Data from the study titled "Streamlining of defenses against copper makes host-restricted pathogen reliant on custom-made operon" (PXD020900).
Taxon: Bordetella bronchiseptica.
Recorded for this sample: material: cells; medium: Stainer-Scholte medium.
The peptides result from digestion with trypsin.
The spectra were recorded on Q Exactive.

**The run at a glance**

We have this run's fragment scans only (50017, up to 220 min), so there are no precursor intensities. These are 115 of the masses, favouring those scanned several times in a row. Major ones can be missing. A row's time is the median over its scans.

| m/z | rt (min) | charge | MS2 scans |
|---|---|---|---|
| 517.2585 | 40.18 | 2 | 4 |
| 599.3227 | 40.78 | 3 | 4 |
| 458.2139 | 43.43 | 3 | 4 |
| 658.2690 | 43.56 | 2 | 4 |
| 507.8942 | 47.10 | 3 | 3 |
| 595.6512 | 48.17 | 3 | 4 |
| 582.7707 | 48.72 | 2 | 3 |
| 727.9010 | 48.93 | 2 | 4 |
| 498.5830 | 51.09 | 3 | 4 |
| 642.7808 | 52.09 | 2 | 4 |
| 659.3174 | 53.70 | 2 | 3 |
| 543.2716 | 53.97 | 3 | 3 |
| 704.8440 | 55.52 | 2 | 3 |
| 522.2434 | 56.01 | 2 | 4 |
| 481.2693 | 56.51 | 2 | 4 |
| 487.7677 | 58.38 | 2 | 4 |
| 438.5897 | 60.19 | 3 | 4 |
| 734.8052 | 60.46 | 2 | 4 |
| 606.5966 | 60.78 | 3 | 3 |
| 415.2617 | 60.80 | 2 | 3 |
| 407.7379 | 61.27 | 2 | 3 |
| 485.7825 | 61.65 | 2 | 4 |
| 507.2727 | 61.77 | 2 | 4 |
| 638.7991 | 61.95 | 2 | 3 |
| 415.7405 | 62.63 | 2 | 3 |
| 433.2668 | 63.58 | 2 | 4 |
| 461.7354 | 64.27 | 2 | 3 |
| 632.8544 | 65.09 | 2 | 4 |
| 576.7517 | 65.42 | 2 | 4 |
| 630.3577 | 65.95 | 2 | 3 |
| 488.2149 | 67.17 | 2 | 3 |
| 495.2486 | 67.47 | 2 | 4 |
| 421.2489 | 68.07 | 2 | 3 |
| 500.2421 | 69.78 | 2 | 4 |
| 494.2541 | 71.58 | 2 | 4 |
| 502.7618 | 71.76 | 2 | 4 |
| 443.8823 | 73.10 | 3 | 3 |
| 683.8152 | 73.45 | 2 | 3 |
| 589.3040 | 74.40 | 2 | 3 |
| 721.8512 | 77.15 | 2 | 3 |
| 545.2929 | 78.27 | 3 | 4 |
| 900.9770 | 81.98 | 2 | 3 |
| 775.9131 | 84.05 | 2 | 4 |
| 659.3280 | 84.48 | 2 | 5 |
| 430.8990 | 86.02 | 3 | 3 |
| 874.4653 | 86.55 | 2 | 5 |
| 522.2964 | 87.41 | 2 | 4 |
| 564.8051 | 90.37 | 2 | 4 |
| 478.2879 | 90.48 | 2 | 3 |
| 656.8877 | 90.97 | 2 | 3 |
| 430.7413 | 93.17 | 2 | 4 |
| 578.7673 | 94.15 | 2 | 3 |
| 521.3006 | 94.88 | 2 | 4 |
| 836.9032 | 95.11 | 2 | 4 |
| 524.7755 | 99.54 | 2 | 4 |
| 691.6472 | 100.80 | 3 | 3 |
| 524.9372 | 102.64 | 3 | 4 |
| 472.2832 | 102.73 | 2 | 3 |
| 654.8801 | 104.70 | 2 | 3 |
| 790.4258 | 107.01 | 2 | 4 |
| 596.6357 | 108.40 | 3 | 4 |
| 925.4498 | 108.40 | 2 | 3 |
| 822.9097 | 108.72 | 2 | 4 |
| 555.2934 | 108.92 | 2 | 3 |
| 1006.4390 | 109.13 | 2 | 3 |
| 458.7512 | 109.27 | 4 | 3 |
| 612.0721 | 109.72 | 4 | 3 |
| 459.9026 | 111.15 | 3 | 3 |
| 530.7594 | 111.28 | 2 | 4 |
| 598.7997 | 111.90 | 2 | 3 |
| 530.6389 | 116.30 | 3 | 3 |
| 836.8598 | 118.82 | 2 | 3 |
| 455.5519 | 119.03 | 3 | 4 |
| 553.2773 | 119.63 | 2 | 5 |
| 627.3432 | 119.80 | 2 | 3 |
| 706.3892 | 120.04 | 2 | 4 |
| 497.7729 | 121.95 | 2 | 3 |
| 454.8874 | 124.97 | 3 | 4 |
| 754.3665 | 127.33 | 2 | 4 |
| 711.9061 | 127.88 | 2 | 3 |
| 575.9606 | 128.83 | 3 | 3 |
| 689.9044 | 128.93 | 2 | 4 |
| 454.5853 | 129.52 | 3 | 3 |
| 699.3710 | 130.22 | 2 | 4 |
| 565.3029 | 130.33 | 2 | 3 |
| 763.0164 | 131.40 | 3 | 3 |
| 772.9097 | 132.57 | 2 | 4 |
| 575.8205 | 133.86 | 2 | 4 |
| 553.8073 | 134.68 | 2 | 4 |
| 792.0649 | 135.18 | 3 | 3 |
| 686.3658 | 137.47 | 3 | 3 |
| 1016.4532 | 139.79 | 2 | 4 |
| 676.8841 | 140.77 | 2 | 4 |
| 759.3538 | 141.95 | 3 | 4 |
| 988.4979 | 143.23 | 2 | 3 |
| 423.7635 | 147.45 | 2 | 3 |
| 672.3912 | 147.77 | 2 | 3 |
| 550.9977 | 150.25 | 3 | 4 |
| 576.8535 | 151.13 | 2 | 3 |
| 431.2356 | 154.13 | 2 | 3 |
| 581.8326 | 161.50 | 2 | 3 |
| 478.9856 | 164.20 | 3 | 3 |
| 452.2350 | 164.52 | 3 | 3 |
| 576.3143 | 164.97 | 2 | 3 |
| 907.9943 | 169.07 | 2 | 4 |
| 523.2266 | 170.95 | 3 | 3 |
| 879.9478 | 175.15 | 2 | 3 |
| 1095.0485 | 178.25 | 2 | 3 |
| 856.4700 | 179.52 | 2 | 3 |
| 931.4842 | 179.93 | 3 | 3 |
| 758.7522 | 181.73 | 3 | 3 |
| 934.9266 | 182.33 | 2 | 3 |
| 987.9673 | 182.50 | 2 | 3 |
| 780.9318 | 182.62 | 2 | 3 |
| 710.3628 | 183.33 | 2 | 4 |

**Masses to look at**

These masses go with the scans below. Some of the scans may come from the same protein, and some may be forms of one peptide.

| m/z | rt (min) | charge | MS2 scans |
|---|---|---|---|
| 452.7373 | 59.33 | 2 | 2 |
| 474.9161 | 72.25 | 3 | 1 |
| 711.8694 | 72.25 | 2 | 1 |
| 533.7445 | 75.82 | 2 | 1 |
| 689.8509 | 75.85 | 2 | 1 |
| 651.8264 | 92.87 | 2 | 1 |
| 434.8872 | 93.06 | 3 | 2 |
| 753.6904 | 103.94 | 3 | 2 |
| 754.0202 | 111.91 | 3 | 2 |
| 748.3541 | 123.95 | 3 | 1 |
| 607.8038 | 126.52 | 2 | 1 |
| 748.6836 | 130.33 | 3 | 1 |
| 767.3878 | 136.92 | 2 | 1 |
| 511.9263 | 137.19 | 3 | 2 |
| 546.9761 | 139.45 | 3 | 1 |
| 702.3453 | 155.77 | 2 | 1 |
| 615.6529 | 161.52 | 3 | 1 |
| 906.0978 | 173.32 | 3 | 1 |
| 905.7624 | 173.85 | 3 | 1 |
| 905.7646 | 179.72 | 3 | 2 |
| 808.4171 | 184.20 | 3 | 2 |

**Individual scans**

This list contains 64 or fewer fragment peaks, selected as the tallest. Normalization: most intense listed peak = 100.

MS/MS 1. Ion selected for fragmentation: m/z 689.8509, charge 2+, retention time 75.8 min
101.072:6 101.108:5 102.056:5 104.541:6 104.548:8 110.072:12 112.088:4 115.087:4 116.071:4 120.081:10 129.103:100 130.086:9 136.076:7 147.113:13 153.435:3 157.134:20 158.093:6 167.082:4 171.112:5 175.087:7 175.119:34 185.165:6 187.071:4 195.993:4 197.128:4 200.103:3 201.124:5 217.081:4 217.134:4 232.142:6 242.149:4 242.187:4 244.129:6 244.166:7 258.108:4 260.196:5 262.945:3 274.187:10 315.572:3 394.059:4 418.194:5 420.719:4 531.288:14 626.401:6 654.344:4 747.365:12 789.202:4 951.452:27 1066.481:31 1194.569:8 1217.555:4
Match: ALKDGFTDQEVR (prob. 0.99)
From: Peptidase, M16 family (L490_3720, A0ABR4RMK5)
Annotation:
y1: 175.12
y9: 1066.48
y8: 951.45
a2: 157.13
y4: 531.29
y6: 747.37
imm(F): 120.08
y2: 274.19
y10: 1194.57
y1-NH3: 158.09
imm(Q): 101.07
imm(K): 101.11
imm(E): 102.06
imm(R-NH3): 112.09

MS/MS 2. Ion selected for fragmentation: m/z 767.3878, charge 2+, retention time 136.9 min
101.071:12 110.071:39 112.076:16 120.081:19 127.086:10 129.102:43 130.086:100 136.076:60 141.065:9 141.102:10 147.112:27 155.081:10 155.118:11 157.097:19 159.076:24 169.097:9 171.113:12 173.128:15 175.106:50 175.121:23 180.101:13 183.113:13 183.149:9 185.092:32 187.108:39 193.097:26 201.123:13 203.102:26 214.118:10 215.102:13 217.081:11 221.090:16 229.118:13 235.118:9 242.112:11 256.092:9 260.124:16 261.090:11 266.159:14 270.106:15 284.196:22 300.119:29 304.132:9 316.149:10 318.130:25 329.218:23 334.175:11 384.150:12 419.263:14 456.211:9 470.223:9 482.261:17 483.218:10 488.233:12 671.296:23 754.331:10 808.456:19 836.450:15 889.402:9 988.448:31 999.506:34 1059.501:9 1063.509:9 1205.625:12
Match: LGLYVPHFC[+57.0215]YHK (prob. 0.90)
From: NADH-quinone oxidoreductase (nuoG, A0ABR4RKZ8)
Annotation:
y1-NH3: 130.09
imm(Y): 136.08
y1-H2O: 129.10
imm(H): 110.07
y7: 988.45
y1: 147.11
b3: 284.20
imm(F): 120.08
y2-H2O: 266.16
b2: 171.11
GLY internal: 334.18
y5: 754.33

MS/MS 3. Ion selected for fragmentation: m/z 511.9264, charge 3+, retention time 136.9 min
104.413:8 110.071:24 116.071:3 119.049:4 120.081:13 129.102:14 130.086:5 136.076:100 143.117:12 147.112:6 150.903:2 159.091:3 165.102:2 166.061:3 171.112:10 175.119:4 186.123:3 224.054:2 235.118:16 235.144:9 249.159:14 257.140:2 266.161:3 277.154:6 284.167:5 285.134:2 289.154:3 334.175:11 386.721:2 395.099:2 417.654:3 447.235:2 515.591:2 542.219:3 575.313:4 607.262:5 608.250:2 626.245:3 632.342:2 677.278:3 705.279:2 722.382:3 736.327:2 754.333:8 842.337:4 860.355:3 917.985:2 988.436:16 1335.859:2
Same neutral mass as scan 2, at another charge and at about the same time. Shared peaks include that scan's b2, y1, y5 and y7.
Match: LGLYVPHFC[+57.0215]YHK (prob. 0.98)
From: NADH-quinone oxidoreductase (nuoG, A0ABR4RKZ8)
Annotation:
imm(Y): 136.08
imm(H): 110.07
PH internal: 235.12
y7: 988.44
y1-H2O: 129.10
LY-CO internal: 249.16
imm(F): 120.08
a2: 143.12
GLY internal: 334.18
b2: 171.11
y5: 754.33
y1: 147.11
LY internal: 277.15
y1-NH3: 130.09
y4: 607.26
y2: 284.17
PHFC[+57.0215]YH internal: 842.34
y2-H2O: 266.16
PHFC[+57.0215] internal: 542.22
PHFC[+57.0215]Y internal: 705.28
y3: 447.24
HF internal: 285.13
HF-CO internal: 257.14

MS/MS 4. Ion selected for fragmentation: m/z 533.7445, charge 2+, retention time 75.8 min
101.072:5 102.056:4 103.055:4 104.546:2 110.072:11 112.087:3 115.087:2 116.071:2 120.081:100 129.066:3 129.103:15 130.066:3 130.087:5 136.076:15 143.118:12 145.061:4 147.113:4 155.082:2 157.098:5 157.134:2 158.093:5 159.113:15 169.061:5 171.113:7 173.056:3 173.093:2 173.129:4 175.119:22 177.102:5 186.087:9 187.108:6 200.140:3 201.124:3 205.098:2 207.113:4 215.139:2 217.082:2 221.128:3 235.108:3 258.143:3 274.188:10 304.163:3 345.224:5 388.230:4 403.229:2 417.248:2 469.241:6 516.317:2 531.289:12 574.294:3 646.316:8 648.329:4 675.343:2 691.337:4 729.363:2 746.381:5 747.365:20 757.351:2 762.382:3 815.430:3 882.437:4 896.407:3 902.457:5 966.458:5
Against scan 1, this peptide measures about 312.21 Da lighter. Shared peaks include scan 1's y1, y2, y4 and y6.
Match: DGFTDQEVR (prob. 0.99)
From: Peptidase, M16 family (L490_3720, A0ABR4RMK5)
Annotation:
imm(F): 120.08
y1: 175.12
y6: 747.37
y4: 531.29
y2: 274.19
y5: 646.32
imm(Q): 101.07
y1-NH3: 158.09
GF-CO internal: 177.10
a2: 145.06
imm(E): 102.06
imm(R-NH3): 112.09
b2: 173.06
TD internal: 217.08
GF internal: 205.10
y3: 403.23

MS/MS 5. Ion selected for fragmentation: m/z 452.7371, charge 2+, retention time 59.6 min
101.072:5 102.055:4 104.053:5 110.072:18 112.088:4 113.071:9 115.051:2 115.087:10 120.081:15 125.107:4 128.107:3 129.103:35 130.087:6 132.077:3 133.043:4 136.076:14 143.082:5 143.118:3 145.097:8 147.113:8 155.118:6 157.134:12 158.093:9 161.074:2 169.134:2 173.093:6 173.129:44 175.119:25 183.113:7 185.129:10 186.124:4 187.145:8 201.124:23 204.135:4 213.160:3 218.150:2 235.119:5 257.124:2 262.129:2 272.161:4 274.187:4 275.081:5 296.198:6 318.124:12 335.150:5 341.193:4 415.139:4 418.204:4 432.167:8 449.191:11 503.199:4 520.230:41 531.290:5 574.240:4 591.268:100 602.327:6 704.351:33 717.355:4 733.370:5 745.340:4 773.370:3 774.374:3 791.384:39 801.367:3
Match: LSIAANC[+57.0215]R (prob. 0.99)
From: NADH-quinone oxidoreductase (nuoG, A0ABR4RKZ8)
Annotation:
y5: 591.27
a2: 173.13
y4: 520.23
y7: 791.38
y6: 704.35
y1: 175.12
b2: 201.12
y2-NH3: 318.12
IA-CO internal: 157.13
y3: 449.19
IA internal: 185.13
AA-CO internal: 115.09
y1-NH3: 158.09
y3-NH3: 432.17
b2-H2O: 183.11
b3-H2O: 296.20
AA internal: 143.08
y2: 335.15
NC[+57.0215] internal: 275.08
imm(R-NH3): 112.09
y5-NH3: 574.24
SIA internal: 272.16
y4-NH3: 503.20
imm(C(cam)): 133.04
y7-H2O: 773.37
AAN internal: 257.12

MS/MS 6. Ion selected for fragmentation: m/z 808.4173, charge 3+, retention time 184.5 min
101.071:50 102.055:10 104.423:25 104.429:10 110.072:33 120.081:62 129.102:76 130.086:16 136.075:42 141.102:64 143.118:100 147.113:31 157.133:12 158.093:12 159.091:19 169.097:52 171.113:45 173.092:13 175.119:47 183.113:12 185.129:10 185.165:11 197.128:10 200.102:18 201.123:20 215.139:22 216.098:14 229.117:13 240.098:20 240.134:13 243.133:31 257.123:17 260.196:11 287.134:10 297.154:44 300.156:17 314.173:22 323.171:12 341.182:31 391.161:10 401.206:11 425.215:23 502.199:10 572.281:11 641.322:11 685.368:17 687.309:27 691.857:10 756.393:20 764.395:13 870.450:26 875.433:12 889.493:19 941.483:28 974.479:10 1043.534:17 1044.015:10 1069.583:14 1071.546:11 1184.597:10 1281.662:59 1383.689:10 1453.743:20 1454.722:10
Match: AVPAQQFDIATPDKANAFYISR (prob. 0.98)
From: Peptidase, M16 family (L490_3720, A0ABR4RMK5)
Annotation:
a2: 143.12
imm(F): 120.08
y11: 1281.66
imm(Q): 101.07
y1: 175.12
b2: 171.11
PAQ internal: 297.15
imm(Y): 136.08
PDK internal: 341.18
y8: 941.48
PAQQFD internal: 687.31
y7: 870.45
PAQQ internal: 425.22
y13: 1453.74
y5: 685.37
ANA internal: 257.12
DIA internal: 300.16
y9: 1069.58
y1-NH3: 158.09
DIAT internal: 401.21
PAQQF internal: 572.28
QFD internal: 391.16
y12++: 691.86
y10: 1184.60

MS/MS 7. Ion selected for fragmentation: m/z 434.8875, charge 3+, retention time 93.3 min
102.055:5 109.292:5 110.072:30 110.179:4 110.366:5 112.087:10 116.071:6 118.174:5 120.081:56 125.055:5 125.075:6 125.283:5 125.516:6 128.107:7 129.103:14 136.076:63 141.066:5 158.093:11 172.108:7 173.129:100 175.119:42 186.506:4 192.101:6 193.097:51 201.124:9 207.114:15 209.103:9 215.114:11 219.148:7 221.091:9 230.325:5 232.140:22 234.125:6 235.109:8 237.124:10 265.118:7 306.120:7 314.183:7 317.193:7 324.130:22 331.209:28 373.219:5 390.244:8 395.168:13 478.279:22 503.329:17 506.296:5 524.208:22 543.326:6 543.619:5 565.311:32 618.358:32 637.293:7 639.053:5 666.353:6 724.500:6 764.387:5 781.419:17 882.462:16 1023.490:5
Match: GEHAEITSFVGR (prob. 0.99)
From: NADH-quinone oxidoreductase (nuoG, A0ABR4RKZ8)
Annotation:
imm(F): 120.08
y1: 175.12
y5: 565.31
imm(H): 110.07
y3: 331.21
y2: 232.14
b3: 324.13
y4: 478.28
b5: 524.21
b4: 395.17
y1-NH3: 158.09
y2-NH3: 215.11
imm(R-NH3): 112.09
y3-NH3: 314.18
b6: 637.29
b3-H2O: 306.12
y6: 666.35
imm(E): 102.06

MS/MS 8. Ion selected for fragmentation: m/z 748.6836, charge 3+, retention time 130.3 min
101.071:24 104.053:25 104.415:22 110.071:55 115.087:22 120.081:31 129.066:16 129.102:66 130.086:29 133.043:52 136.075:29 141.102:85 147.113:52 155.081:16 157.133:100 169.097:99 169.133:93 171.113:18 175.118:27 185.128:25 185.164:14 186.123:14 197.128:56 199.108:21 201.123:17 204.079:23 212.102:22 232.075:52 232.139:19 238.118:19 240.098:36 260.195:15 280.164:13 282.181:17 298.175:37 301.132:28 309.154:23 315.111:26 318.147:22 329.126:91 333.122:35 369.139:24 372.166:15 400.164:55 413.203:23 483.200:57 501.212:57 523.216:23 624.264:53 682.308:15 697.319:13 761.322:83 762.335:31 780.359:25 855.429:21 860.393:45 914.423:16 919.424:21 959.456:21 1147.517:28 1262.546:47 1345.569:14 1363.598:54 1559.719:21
Match: ALPAC[+57.0215]ATPVTN[+0.9840]GMVVHTC[+57.0215]SEK (prob. 0.99)
From: NADH-quinone oxidoreductase (nuoG, A0ABR4RKZ8)
Annotation:
a2: 157.13
PAC[+57.0215] internal: 329.13
y6: 761.32
y1-H2O: 129.10
PAC[+57.0215]AT internal: 501.21
PAC[+57.0215]A internal: 400.16
imm(H): 110.07
y12: 1363.60
y5: 624.26
imm(C(cam)): 133.04
y1: 147.11
y11: 1262.55
y7: 860.39
TPV internal: 298.18
C[+57.0215]AT internal: 333.12
y1-NH3: 130.09
y10: 1147.52
C[+57.0215]AT-H2O internal: 315.11
b2: 185.13
imm(M): 104.05
y14++: 780.36
y4: 523.22
PVTN[+0.9840] internal: 413.20
y8: 959.46
y14: 1559.72
b3: 282.18
y12++: 682.31
y12-H2O: 1345.57
TPV-H2O internal: 280.16

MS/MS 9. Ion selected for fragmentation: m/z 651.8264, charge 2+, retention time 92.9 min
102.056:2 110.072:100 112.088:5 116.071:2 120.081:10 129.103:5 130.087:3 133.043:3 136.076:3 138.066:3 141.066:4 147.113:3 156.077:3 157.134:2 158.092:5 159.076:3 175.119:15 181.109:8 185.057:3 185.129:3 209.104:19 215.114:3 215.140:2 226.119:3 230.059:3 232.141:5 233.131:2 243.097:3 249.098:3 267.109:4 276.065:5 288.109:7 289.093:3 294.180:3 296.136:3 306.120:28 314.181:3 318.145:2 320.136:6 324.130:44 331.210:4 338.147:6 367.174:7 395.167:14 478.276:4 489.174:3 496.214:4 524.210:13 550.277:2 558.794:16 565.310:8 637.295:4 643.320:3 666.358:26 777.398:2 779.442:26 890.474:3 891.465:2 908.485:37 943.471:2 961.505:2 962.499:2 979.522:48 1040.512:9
The same neutral mass as scan 7, at another charge and at about the same time. The peaks in common include that scan's b5, b6, y1, y2, y3, y4, y5 and y6.
Match: GEHAEITSFVGR (prob. 0.99)
From: NADH-quinone oxidoreductase (nuoG, A0ABR4RKZ8)
Annotation:
imm(H): 110.07
y9: 979.52
b3: 324.13
y8: 908.49
b3-H2O: 306.12
y7: 779.44
y6: 666.36
HA internal: 209.10
y10++: 558.79
y1: 175.12
b4: 395.17
b5: 524.21
imm(F): 120.08
y5: 565.31
HA-CO internal: 181.11
a4: 367.17
EHA-H2O internal: 320.14
EHA internal: 338.15
y2: 232.14
y1-NH3: 158.09
imm(R-NH3): 112.09
b6: 637.30
y3: 331.21
y4: 478.28
EH internal: 267.11
a5: 496.21
y2-NH3: 215.11
a3: 296.14
y3-NH3: 314.18
EH-H2O internal: 249.10
y8-H2O: 890.47
a2: 159.08
y8-NH3: 891.47
y9-NH3: 962.50
IT internal: 215.14
y10-NH3++: 550.28
imm(E): 102.06
y9-H2O: 961.51

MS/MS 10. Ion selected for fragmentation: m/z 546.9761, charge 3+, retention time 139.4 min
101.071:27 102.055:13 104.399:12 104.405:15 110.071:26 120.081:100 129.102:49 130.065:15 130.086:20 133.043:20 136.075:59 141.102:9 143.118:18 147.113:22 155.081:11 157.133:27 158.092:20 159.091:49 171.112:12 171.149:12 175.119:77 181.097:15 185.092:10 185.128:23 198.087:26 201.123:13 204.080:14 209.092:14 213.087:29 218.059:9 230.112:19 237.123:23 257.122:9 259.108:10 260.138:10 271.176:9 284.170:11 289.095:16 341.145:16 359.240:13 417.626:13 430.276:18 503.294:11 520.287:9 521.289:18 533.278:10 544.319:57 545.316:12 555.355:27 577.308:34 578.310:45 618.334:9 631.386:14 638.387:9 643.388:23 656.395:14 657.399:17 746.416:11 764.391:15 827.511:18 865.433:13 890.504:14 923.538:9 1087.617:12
Match: KLEALTPDQVNAALR (prob. 0.99)
From: Peptidase, M16 family (L490_3720, A0ABR4RMK5)
Annotation:
y1: 175.12
y5: 544.32
imm(Q): 101.07
b5: 555.36
y6: 643.39
y1-NH3: 158.09
y4: 430.28
b6: 656.40
imm(E): 102.06
y3: 359.24
y2-NH3: 271.18
b6-H2O: 638.39

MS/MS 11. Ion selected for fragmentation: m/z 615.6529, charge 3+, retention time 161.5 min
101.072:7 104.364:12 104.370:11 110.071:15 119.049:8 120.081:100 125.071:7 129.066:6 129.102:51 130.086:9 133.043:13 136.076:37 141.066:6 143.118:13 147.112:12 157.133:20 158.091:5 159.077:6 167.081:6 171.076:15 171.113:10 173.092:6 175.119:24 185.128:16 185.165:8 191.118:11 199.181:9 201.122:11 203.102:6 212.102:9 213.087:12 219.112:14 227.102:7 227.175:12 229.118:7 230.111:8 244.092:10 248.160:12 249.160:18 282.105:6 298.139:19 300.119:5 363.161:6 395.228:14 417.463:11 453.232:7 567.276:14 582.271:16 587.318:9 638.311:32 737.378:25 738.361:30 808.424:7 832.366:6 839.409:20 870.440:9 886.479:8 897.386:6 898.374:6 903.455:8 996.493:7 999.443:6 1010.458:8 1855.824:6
Match: YLKPEAFSTAVAGDFTK (prob. 0.99)
From: Peptidase, M16 family (L490_3720, A0ABR4RMK5)
Annotation:
imm(F): 120.08
y1-H2O: 129.10
imm(Y): 136.08
y6: 638.31
y7: 737.38
PEA internal: 298.14
a2: 249.16
y3: 395.23
y5: 567.28
y2: 248.16
y1: 147.11
AGD internal: 244.09
y1-NH3: 130.09
y8: 808.42
y10: 996.49

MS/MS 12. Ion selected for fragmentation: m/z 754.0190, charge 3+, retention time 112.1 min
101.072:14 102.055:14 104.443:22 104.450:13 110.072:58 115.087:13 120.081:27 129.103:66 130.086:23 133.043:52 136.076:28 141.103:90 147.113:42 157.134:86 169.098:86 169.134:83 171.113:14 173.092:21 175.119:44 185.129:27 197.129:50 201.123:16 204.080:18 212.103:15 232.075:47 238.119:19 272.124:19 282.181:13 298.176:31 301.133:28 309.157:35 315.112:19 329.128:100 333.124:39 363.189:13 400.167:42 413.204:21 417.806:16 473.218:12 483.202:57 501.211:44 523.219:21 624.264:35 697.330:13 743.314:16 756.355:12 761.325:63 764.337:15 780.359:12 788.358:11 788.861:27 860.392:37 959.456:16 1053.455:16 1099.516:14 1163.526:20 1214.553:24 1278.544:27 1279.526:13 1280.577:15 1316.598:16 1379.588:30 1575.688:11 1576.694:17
Compared with scan 8, this peptide measures about 16.01 Da heavier. The peaks in common include that scan's b2, b3, y1, y4, y5, y6, y7 and y8. Moved by the same mass, divided by the ion's charge: that scan's y10 to 1163.53, y11 to 1278.54, y12 to 1379.59, y14++ to 788.36.
Match: ALPAC[+57.0215]ATPVTN[+0.9840]GM[+15.9949]VVHTC[+57.0215]SEK (prob. 0.98)
From: NADH-quinone oxidoreductase (nuoG, A0ABR4RKZ8)
Annotation:
PAC[+57.0215] internal: 329.13
a2: 157.13
y1-H2O: 129.10
y6: 761.33
imm(H): 110.07
imm(C(cam)): 133.04
PAC[+57.0215]AT internal: 501.21
y1: 147.11
PAC[+57.0215]A internal: 400.17
C[+57.0215]AT internal: 333.12
y7: 860.39
y5: 624.26
TPV internal: 298.18
y12: 1379.59
y11: 1278.54
b2: 185.13
y11-CH4SO: 1214.55
y1-NH3: 130.09
y3-H2O++: 173.09
PVTN[+0.9840] internal: 413.20
y4: 523.22
y10: 1163.53
C[+57.0215]AT-H2O internal: 315.11
y14 13C: 1576.69
y6-H2O: 743.31
y8: 959.46
y10-CH4SO: 1099.52
imm(E): 102.06
y3: 363.19
b3: 282.18
y14: 1575.69
y14++: 788.36

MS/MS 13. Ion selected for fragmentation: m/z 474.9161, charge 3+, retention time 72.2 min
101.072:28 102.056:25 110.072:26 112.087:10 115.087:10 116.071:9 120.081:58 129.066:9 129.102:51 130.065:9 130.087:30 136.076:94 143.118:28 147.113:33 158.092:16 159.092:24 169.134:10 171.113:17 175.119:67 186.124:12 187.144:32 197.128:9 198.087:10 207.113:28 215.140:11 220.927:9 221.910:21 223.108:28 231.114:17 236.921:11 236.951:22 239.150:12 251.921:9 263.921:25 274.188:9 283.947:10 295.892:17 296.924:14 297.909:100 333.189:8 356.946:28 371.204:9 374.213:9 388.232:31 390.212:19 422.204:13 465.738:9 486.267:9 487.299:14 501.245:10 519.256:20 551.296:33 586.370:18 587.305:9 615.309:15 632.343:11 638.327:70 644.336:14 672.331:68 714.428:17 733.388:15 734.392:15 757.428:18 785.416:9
Match: VRETEGLSYNVR (prob. 0.99)
From: Peptidase, M16 family (L490_3720, A0ABR4RMK5)
Annotation:
imm(Y): 136.08
y5: 638.33
b6: 672.33
y1: 175.12
b2-NH3++: 120.08
y4: 551.30
y3: 388.23
imm(E): 102.06
y1-NH3: 158.09
y6-NH3: 734.39
b5: 615.31
a6: 644.34
b2-NH3: 239.15
imm(R-NH3): 112.09
b4: 486.27
y3-NH3: 371.20
b7: 785.42
y2: 274.19

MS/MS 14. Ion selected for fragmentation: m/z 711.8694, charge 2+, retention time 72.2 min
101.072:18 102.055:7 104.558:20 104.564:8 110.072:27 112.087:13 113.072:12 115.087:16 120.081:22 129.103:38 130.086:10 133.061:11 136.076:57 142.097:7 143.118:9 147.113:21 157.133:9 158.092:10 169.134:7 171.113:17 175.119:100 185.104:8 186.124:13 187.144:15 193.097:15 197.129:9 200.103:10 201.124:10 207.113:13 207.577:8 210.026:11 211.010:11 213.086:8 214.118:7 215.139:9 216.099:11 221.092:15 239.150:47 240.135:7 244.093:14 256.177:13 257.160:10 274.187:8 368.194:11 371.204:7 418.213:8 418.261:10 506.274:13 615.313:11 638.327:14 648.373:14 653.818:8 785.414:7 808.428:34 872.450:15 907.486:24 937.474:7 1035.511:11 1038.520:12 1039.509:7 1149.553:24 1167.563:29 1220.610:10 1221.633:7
The same neutral mass as scan 13, at another charge and at about the same time. Shared peaks include scan 13's b5, b7, y1, y2 and y5.
Match: VRETEGLSYNVR (prob. 0.99)
From: Peptidase, M16 family (L490_3720, A0ABR4RMK5)
Annotation:
y1: 175.12
imm(Y): 136.08
b2-NH3: 239.15
y7: 808.43
y10: 1167.56
b10: 1149.55
GL internal: 171.11
b8: 872.45
y5: 638.33
b2: 256.18
NV-CO internal: 186.12
imm(R-NH3): 112.09
y9: 1038.52
b5: 615.31
b3-NH3: 368.19
b9: 1035.51
LS internal: 201.12
y2-NH3: 257.16
y1-NH3: 158.09
GL-CO internal: 143.12
y2: 274.19
y11-NH3++: 653.82
imm(E): 102.06
y8: 937.47
NV internal: 214.12
y3-NH3: 371.20
b7: 785.41

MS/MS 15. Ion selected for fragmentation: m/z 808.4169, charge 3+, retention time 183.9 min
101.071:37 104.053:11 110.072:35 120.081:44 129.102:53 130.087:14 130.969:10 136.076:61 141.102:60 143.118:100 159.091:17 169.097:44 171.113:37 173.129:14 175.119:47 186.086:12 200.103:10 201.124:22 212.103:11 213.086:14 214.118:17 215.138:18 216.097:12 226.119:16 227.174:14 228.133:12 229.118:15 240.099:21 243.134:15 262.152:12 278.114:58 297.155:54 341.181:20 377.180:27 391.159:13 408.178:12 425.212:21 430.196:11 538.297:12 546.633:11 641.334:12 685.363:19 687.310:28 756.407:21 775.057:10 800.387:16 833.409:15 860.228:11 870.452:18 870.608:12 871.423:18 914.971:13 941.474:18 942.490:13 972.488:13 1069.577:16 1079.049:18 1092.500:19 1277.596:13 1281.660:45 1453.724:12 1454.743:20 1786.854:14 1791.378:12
The same precursor as scan 6. Recurring here: that scan's b2, y1, y5, y7, y8, y9, y11 and y13.
Match: AVPAQQFDIATPDKANAFYISR (prob. 0.99)
From: Peptidase, M16 family (L490_3720, A0ABR4RMK5)
Annotation:
a2: 143.12
imm(Y): 136.08
PAQ internal: 297.16
y1: 175.12
y11: 1281.66
imm(F): 120.08
imm(Q): 101.07
b2: 171.11
PAQQFD internal: 687.31
y6: 756.41
PAQQ internal: 425.21
PDK internal: 341.18
y5: 685.36
y7: 870.45
y8: 941.47
y9: 1069.58
y16++: 914.97
QFD internal: 391.16
y11++: 641.33
y4: 538.30
y2: 262.15
y13: 1453.72

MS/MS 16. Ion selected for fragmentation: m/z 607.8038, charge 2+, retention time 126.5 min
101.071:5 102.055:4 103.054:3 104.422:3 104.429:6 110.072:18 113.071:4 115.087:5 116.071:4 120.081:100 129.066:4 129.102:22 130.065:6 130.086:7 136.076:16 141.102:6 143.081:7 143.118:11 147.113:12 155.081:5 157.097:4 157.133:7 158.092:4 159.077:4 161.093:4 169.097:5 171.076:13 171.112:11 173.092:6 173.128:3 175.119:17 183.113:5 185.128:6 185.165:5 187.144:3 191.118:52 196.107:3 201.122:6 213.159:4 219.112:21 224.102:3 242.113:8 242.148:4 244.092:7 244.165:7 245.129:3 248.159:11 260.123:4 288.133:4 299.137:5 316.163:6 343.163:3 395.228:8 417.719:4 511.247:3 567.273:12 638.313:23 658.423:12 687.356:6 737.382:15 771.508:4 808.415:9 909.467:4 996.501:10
Compared with scan 11, the neutral mass is about 630.34 Da lighter. Shared peaks include scan 11's y1, y2, y3, y5, y6, y7, y8 and y10.
Match: AFSTAVAGDFTK (prob. 0.99)
From: Peptidase, M16 family (L490_3720, A0ABR4RMK5)
Annotation:
imm(F): 120.08
a2: 191.12
y6: 638.31
y1-H2O: 129.10
b2: 219.11
y7: 737.38
y5: 567.27
y1: 147.11
AV internal: 171.11
y2: 248.16
AV-CO internal: 143.12
y10: 996.50
y8: 808.42
y3: 395.23
STA-H2O internal: 242.11
y1-NH3: 130.09
AGD internal: 244.09
TA internal: 173.09
AG-CO internal: 101.07
TA-H2O internal: 155.08
STA internal: 260.12
AVA internal: 242.15
b3-H2O: 288.13
AG internal: 129.07
y9: 909.47
VAGD internal: 343.16

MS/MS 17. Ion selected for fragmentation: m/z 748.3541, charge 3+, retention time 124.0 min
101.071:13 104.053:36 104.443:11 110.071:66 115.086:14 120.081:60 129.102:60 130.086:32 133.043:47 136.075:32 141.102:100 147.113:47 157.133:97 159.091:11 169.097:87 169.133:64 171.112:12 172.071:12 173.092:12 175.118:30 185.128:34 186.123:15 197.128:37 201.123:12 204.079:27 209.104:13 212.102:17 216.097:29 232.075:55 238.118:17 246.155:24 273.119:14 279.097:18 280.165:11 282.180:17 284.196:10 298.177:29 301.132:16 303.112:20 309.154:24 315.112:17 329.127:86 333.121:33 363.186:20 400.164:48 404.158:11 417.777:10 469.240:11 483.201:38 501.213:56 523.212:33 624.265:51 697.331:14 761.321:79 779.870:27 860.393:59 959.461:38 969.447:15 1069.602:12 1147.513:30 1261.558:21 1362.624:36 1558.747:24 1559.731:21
Compared with scan 8, this peptide measures about 0.99 Da lighter. The peaks in common include scan 8's b3, y1, y4, y5, y6, y7, y8 and y10. Shifted by that mass, divided by the ion's charge: that scan's y11 to 1261.56, y12 to 1362.62, y14 to 1558.75, y14++ to 779.87.
Match: ALPAC[+57.0215]ATPVTNGMVVHTC[+57.0215]SEK (prob. 0.90)
From: NADH-quinone oxidoreductase (nuoG, A0ABR4RKZ8)
Annotation:
a2: 157.13
PAC[+57.0215] internal: 329.13
y6: 761.32
imm(H): 110.07
y1-H2O: 129.10
y7: 860.39
PAC[+57.0215]AT internal: 501.21
y5: 624.27
PAC[+57.0215]A internal: 400.16
y1: 147.11
imm(C(cam)): 133.04
y8: 959.46
imm(M): 104.05
y12: 1362.62
b2: 185.13
C[+57.0215]AT internal: 333.12
y4: 523.21
y1-NH3: 130.09
y10: 1147.51
TPV internal: 298.18
y14++: 779.87
y14: 1558.75
y11: 1261.56
AC[+57.0215]A internal: 303.11
y3: 363.19
b3: 282.18
C[+57.0215]AT-H2O internal: 315.11
TNG internal: 273.12
y3-H2O++: 173.09
TPV-H2O internal: 280.17
AC[+57.0215]AT internal: 404.16
PVTNG internal: 469.24

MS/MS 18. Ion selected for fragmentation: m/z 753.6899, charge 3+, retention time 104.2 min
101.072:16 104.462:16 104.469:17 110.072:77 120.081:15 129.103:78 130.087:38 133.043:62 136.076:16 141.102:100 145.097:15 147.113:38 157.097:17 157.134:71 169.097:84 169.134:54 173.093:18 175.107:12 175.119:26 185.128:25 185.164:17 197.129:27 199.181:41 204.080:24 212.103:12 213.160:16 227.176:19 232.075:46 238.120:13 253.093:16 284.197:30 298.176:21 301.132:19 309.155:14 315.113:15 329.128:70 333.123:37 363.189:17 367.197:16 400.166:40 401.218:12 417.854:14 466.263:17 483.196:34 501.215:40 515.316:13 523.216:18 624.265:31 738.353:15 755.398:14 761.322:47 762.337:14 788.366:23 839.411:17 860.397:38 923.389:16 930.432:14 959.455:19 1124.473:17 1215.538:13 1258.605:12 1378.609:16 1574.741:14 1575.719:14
Compared with scan 12, the neutral mass is about 0.99 Da lighter. Recurring here: scan 12's b2, y1, y3, y4, y5, y6, y7 and y8. Moved by the same mass: scan 12's y12 to 1378.61.
Match: ALPAC[+57.0215]ATPVTNGM[+15.9949]VVHTC[+57.0215]SEK (prob. 0.99)
From: NADH-quinone oxidoreductase (nuoG, A0ABR4RKZ8)
Annotation:
y1-H2O: 129.10
imm(H): 110.07
a2: 157.13
PAC[+57.0215] internal: 329.13
imm(C(cam)): 133.04
y6: 761.32
PAC[+57.0215]AT internal: 501.22
PAC[+57.0215]A internal: 400.17
y7: 860.40
y1-NH3: 130.09
y1: 147.11
C[+57.0215]AT internal: 333.12
y5: 624.27
b2: 185.13
TPV internal: 298.18
y8: 959.46
y4: 523.22
y3-H2O++: 173.09
y3: 363.19
y12: 1378.61
C[+57.0215]AT-H2O internal: 315.11
y14: 1574.74

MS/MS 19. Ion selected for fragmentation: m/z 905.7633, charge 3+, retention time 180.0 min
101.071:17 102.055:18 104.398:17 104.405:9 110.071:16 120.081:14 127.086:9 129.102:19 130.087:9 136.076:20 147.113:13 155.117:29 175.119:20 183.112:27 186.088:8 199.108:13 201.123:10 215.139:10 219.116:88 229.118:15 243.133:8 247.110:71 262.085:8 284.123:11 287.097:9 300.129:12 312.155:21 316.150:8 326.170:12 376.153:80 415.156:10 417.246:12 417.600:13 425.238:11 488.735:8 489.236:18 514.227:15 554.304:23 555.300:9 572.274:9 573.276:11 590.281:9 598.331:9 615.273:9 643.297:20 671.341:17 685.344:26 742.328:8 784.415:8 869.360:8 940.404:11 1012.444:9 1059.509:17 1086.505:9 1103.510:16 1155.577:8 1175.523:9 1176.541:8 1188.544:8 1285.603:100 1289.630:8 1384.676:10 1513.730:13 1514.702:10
Match: M[+15.9949]VELTVDGNQVEVPEGSMVMHAAQK (prob. 0.99)
From: NADH-quinone oxidoreductase (nuoG, A0ABR4RKZ8)
Annotation:
y12: 1285.60
a2: 219.12
b3: 376.15
b2: 247.11
b2-CH4SO: 183.11
y6: 685.34
y5: 554.30
b3-CH4SO: 312.16
y12++: 643.30
y1-H2O: 129.10
b4: 489.24
imm(E): 102.06
y10: 1059.51
b6-H2O: 671.34
imm(Q): 101.07
imm(H): 110.07
b10: 1103.51
VE internal: 229.12
y14: 1513.73
y1: 147.11
EVP internal: 326.17
y4: 417.25
GNQ internal: 300.13
PEG internal: 284.12
b4-CH4SO: 425.24
DGNQ internal: 415.16
y13: 1384.68
TV internal: 201.12
LT internal: 215.14
DGN internal: 287.10
y1-NH3: 130.09
b5: 590.28
b5-H2O: 572.27
y11: 1188.54
TVD internal: 316.15
y7: 784.42
b22-H2O++: 1176.54
EL internal: 243.13

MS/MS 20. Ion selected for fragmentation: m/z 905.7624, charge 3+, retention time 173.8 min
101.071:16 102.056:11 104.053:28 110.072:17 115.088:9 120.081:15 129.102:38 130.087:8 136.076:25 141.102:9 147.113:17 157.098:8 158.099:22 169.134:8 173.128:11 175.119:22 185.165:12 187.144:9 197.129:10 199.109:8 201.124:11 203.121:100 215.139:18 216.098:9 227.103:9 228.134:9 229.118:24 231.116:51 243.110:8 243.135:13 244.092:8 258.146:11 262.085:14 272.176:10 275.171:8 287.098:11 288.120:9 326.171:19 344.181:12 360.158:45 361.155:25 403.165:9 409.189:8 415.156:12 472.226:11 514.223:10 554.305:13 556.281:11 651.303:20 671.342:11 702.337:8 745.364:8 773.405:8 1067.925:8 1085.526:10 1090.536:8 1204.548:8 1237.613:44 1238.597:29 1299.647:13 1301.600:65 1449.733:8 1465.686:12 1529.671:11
Match: MVELTVDGNQVEVPEGSM[+15.9949]VMHAAQK (prob. 0.45); alternatively MVELTVDGNQVEVPEGSMVM[+15.9949]HAAQK (prob. 0.45)
From: NADH-quinone oxidoreductase (nuoG, A0ABR4RKZ8)
Annotation for the first candidate:
a2: 203.12
y12: 1301.60
b2: 231.12
b3: 360.16
y1-H2O: 129.10
imm(M): 104.05
y12++: 651.30
EVP internal: 326.17
y1: 147.11
imm(H): 110.07
imm(Q): 101.07
y5: 554.31
DGNQ internal: 415.16
ELT internal: 344.18
DGN internal: 287.10
b5-H2O: 556.28
imm(E): 102.06
y2-NH3: 258.15
y1-NH3: 130.09
y11: 1204.55
y2: 275.17

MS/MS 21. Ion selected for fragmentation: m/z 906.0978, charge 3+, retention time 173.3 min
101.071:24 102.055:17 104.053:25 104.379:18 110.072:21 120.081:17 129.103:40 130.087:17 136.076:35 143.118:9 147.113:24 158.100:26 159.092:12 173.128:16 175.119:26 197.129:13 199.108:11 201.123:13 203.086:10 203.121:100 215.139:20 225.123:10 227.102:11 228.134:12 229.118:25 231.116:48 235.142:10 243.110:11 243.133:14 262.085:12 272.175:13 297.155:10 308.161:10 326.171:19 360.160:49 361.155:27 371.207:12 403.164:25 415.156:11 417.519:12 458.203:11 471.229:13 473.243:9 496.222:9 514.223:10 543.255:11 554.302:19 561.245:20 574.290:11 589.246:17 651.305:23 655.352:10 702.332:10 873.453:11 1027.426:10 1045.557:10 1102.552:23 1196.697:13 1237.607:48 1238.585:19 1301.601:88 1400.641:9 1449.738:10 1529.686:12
Match: MVELTVDGNQVEVPEGSMVM[+15.9949]HAAQK via the M+1 peak (prob. 0.45); alternatively MVELTVDGNQVEVPEGSM[+15.9949]VMHAAQK via the M+1 peak (prob. 0.45)
From: NADH-quinone oxidoreductase (nuoG, A0ABR4RKZ8)
Annotation for the first candidate:
a2: 203.12
y12: 1301.60
b3: 360.16
b2: 231.12
y12-CH4SO: 1237.61
y1-H2O: 129.10
imm(M): 104.05
y1: 147.11
imm(Q): 101.07
y12++: 651.31
imm(H): 110.07
y5: 554.30
EVP internal: 326.17
imm(E): 102.06
y1-NH3: 130.09
y14: 1529.69
b5: 574.29
DGNQ internal: 415.16
b6-H2O: 655.35
EVP-H2O internal: 308.16
y13: 1400.64
b4: 473.24

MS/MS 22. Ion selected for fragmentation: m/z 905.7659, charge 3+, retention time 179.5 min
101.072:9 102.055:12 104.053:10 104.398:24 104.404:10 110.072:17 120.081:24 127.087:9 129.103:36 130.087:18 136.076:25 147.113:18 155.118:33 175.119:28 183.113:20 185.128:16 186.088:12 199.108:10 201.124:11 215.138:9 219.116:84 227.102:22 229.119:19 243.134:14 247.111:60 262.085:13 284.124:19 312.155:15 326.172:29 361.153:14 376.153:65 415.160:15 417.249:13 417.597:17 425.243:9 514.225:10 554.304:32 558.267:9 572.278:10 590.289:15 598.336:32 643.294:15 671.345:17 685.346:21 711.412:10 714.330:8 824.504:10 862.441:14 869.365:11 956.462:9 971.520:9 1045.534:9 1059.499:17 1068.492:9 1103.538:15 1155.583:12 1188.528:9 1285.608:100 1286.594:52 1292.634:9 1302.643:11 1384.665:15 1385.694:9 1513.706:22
Same precursor as scan 19. The peaks in common include that scan's y5, y6, y10, y11, y12, y12++, y13 and y14.
Match: M[+15.9949]VELTVDGNQVEVPEGSMVMHAAQK (prob. 0.99)
From: NADH-quinone oxidoreductase (nuoG, A0ABR4RKZ8)
Annotation:
y12: 1285.61
a2: 219.12
b3: 376.15
b2: 247.11
y1-H2O: 129.10
y5: 554.30
EVP internal: 326.17
y14: 1513.71
PE internal: 227.10
y6: 685.35
b2-CH4SO: 183.11
PEG internal: 284.12
VE internal: 229.12
y1-NH3: 130.09
y1: 147.11
imm(H): 110.07
b6-H2O: 671.35
y10: 1059.50
y13: 1384.67
b3-CH4SO: 312.16
DGNQ internal: 415.16
y12++: 643.29
b5: 590.29
EL internal: 243.13
y4: 417.25
imm(E): 102.06
TV internal: 201.12
PE-CO internal: 199.11
imm(M): 104.05
b5-H2O: 572.28
LT internal: 215.14
y11: 1188.53
b4-CH4SO: 425.24
y18++: 956.46
imm(Q): 101.07

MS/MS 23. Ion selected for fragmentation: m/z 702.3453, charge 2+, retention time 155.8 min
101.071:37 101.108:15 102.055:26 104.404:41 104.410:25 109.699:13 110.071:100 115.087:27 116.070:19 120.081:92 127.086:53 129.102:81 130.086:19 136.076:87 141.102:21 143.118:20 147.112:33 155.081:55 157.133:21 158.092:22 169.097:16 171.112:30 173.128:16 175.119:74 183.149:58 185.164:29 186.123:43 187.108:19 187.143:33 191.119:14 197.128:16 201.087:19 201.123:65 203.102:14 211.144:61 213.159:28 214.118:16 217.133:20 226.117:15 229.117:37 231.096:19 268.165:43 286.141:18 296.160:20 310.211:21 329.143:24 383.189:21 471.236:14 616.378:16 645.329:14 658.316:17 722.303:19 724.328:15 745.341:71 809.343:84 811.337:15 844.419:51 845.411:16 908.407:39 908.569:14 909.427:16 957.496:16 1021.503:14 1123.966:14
Match: DLGPLVSAEEM[+15.9949]AR (prob. 0.99)
From: NADH-quinone oxidoreductase (nuoG, A0ABR4RKZ8)
Annotation:
y7: 809.34
y1: 175.12
y7-CH4SO: 745.34
a2: 201.12
y8: 908.41
b2: 229.12
imm(E): 102.06
y1-NH3: 158.09
b4: 383.19
y6: 722.30
b3: 286.14
y6-CH4SO: 658.32
y9-CH4SO: 957.50
y9: 1021.50

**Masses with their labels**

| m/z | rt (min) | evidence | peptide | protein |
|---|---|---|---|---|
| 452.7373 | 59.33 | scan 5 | LSIAANC[+57.0215]R | nuoG |
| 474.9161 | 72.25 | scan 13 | VRETEGLSYNVR | Peptidase, M16 family (A0ABR4RMK5) |
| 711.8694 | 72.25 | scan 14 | VRETEGLSYNVR | Peptidase, M16 family (A0ABR4RMK5) |
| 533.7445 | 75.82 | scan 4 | DGFTDQEVR | Peptidase, M16 family (A0ABR4RMK5) |
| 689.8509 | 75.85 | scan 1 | ALKDGFTDQEVR | Peptidase, M16 family (A0ABR4RMK5) |
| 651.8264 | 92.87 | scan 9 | GEHAEITSFVGR | nuoG |
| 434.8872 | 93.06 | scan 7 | GEHAEITSFVGR | nuoG |
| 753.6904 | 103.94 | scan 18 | ALPAC[+57.0215]ATPVTNGM[+15.9949]VVHTC[+57.0215]SEK | nuoG |
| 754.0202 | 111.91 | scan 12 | ALPAC[+57.0215]ATPVTN[+0.9840]GM[+15.9949]VVHTC[+57.0215]SEK | nuoG |
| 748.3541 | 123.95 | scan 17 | ALPAC[+57.0215]ATPVTNGMVVHTC[+57.0215]SEK | nuoG |
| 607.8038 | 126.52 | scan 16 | AFSTAVAGDFTK | Peptidase, M16 family (A0ABR4RMK5) |
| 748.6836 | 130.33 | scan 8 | ALPAC[+57.0215]ATPVTN[+0.9840]GMVVHTC[+57.0215]SEK | nuoG |
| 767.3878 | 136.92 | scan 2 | LGLYVPHFC[+57.0215]YHK | nuoG |
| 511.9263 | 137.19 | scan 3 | LGLYVPHFC[+57.0215]YHK | nuoG |
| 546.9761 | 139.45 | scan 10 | KLEALTPDQVNAALR | Peptidase, M16 family (A0ABR4RMK5) |
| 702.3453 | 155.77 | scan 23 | DLGPLVSAEEM[+15.9949]AR | nuoG |
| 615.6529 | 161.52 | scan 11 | YLKPEAFSTAVAGDFTK | Peptidase, M16 family (A0ABR4RMK5) |
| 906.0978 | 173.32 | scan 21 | MVELTVDGNQVEVPEGSMVM[+15.9949]HAAQK via the M+1 peak (site uncertain) | nuoG |
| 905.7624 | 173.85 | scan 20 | MVELTVDGNQVEVPEGSM[+15.9949]VMHAAQK (site uncertain) | nuoG |
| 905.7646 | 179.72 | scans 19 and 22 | M[+15.9949]VELTVDGNQVEVPEGSMVMHAAQK | nuoG |
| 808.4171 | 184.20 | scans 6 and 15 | AVPAQQFDIATPDKANAFYISR | Peptidase, M16 family (A0ABR4RMK5) |

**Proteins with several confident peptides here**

- Scans 1, 4, 6, 10, 11, 13, 14, 15 and 16: 7 peptides of Peptidase, M16 family (L490_3720, A0ABR4RMK5). These scans cover residues 721-742, 776-787, 826-837, 880-894 and 896-912 of its 916 residues.
- Scans 2, 3, 5, 7, 8, 9, 12, 17, 18, 19, 20, 21, 22 and 23: 6 peptides of NADH-quinone oxidoreductase (nuoG, A0ABR4RKZ8). These scans cover residues 1-37, 39-46, 58-78, 134-146 and 172-183 of its 775 residues.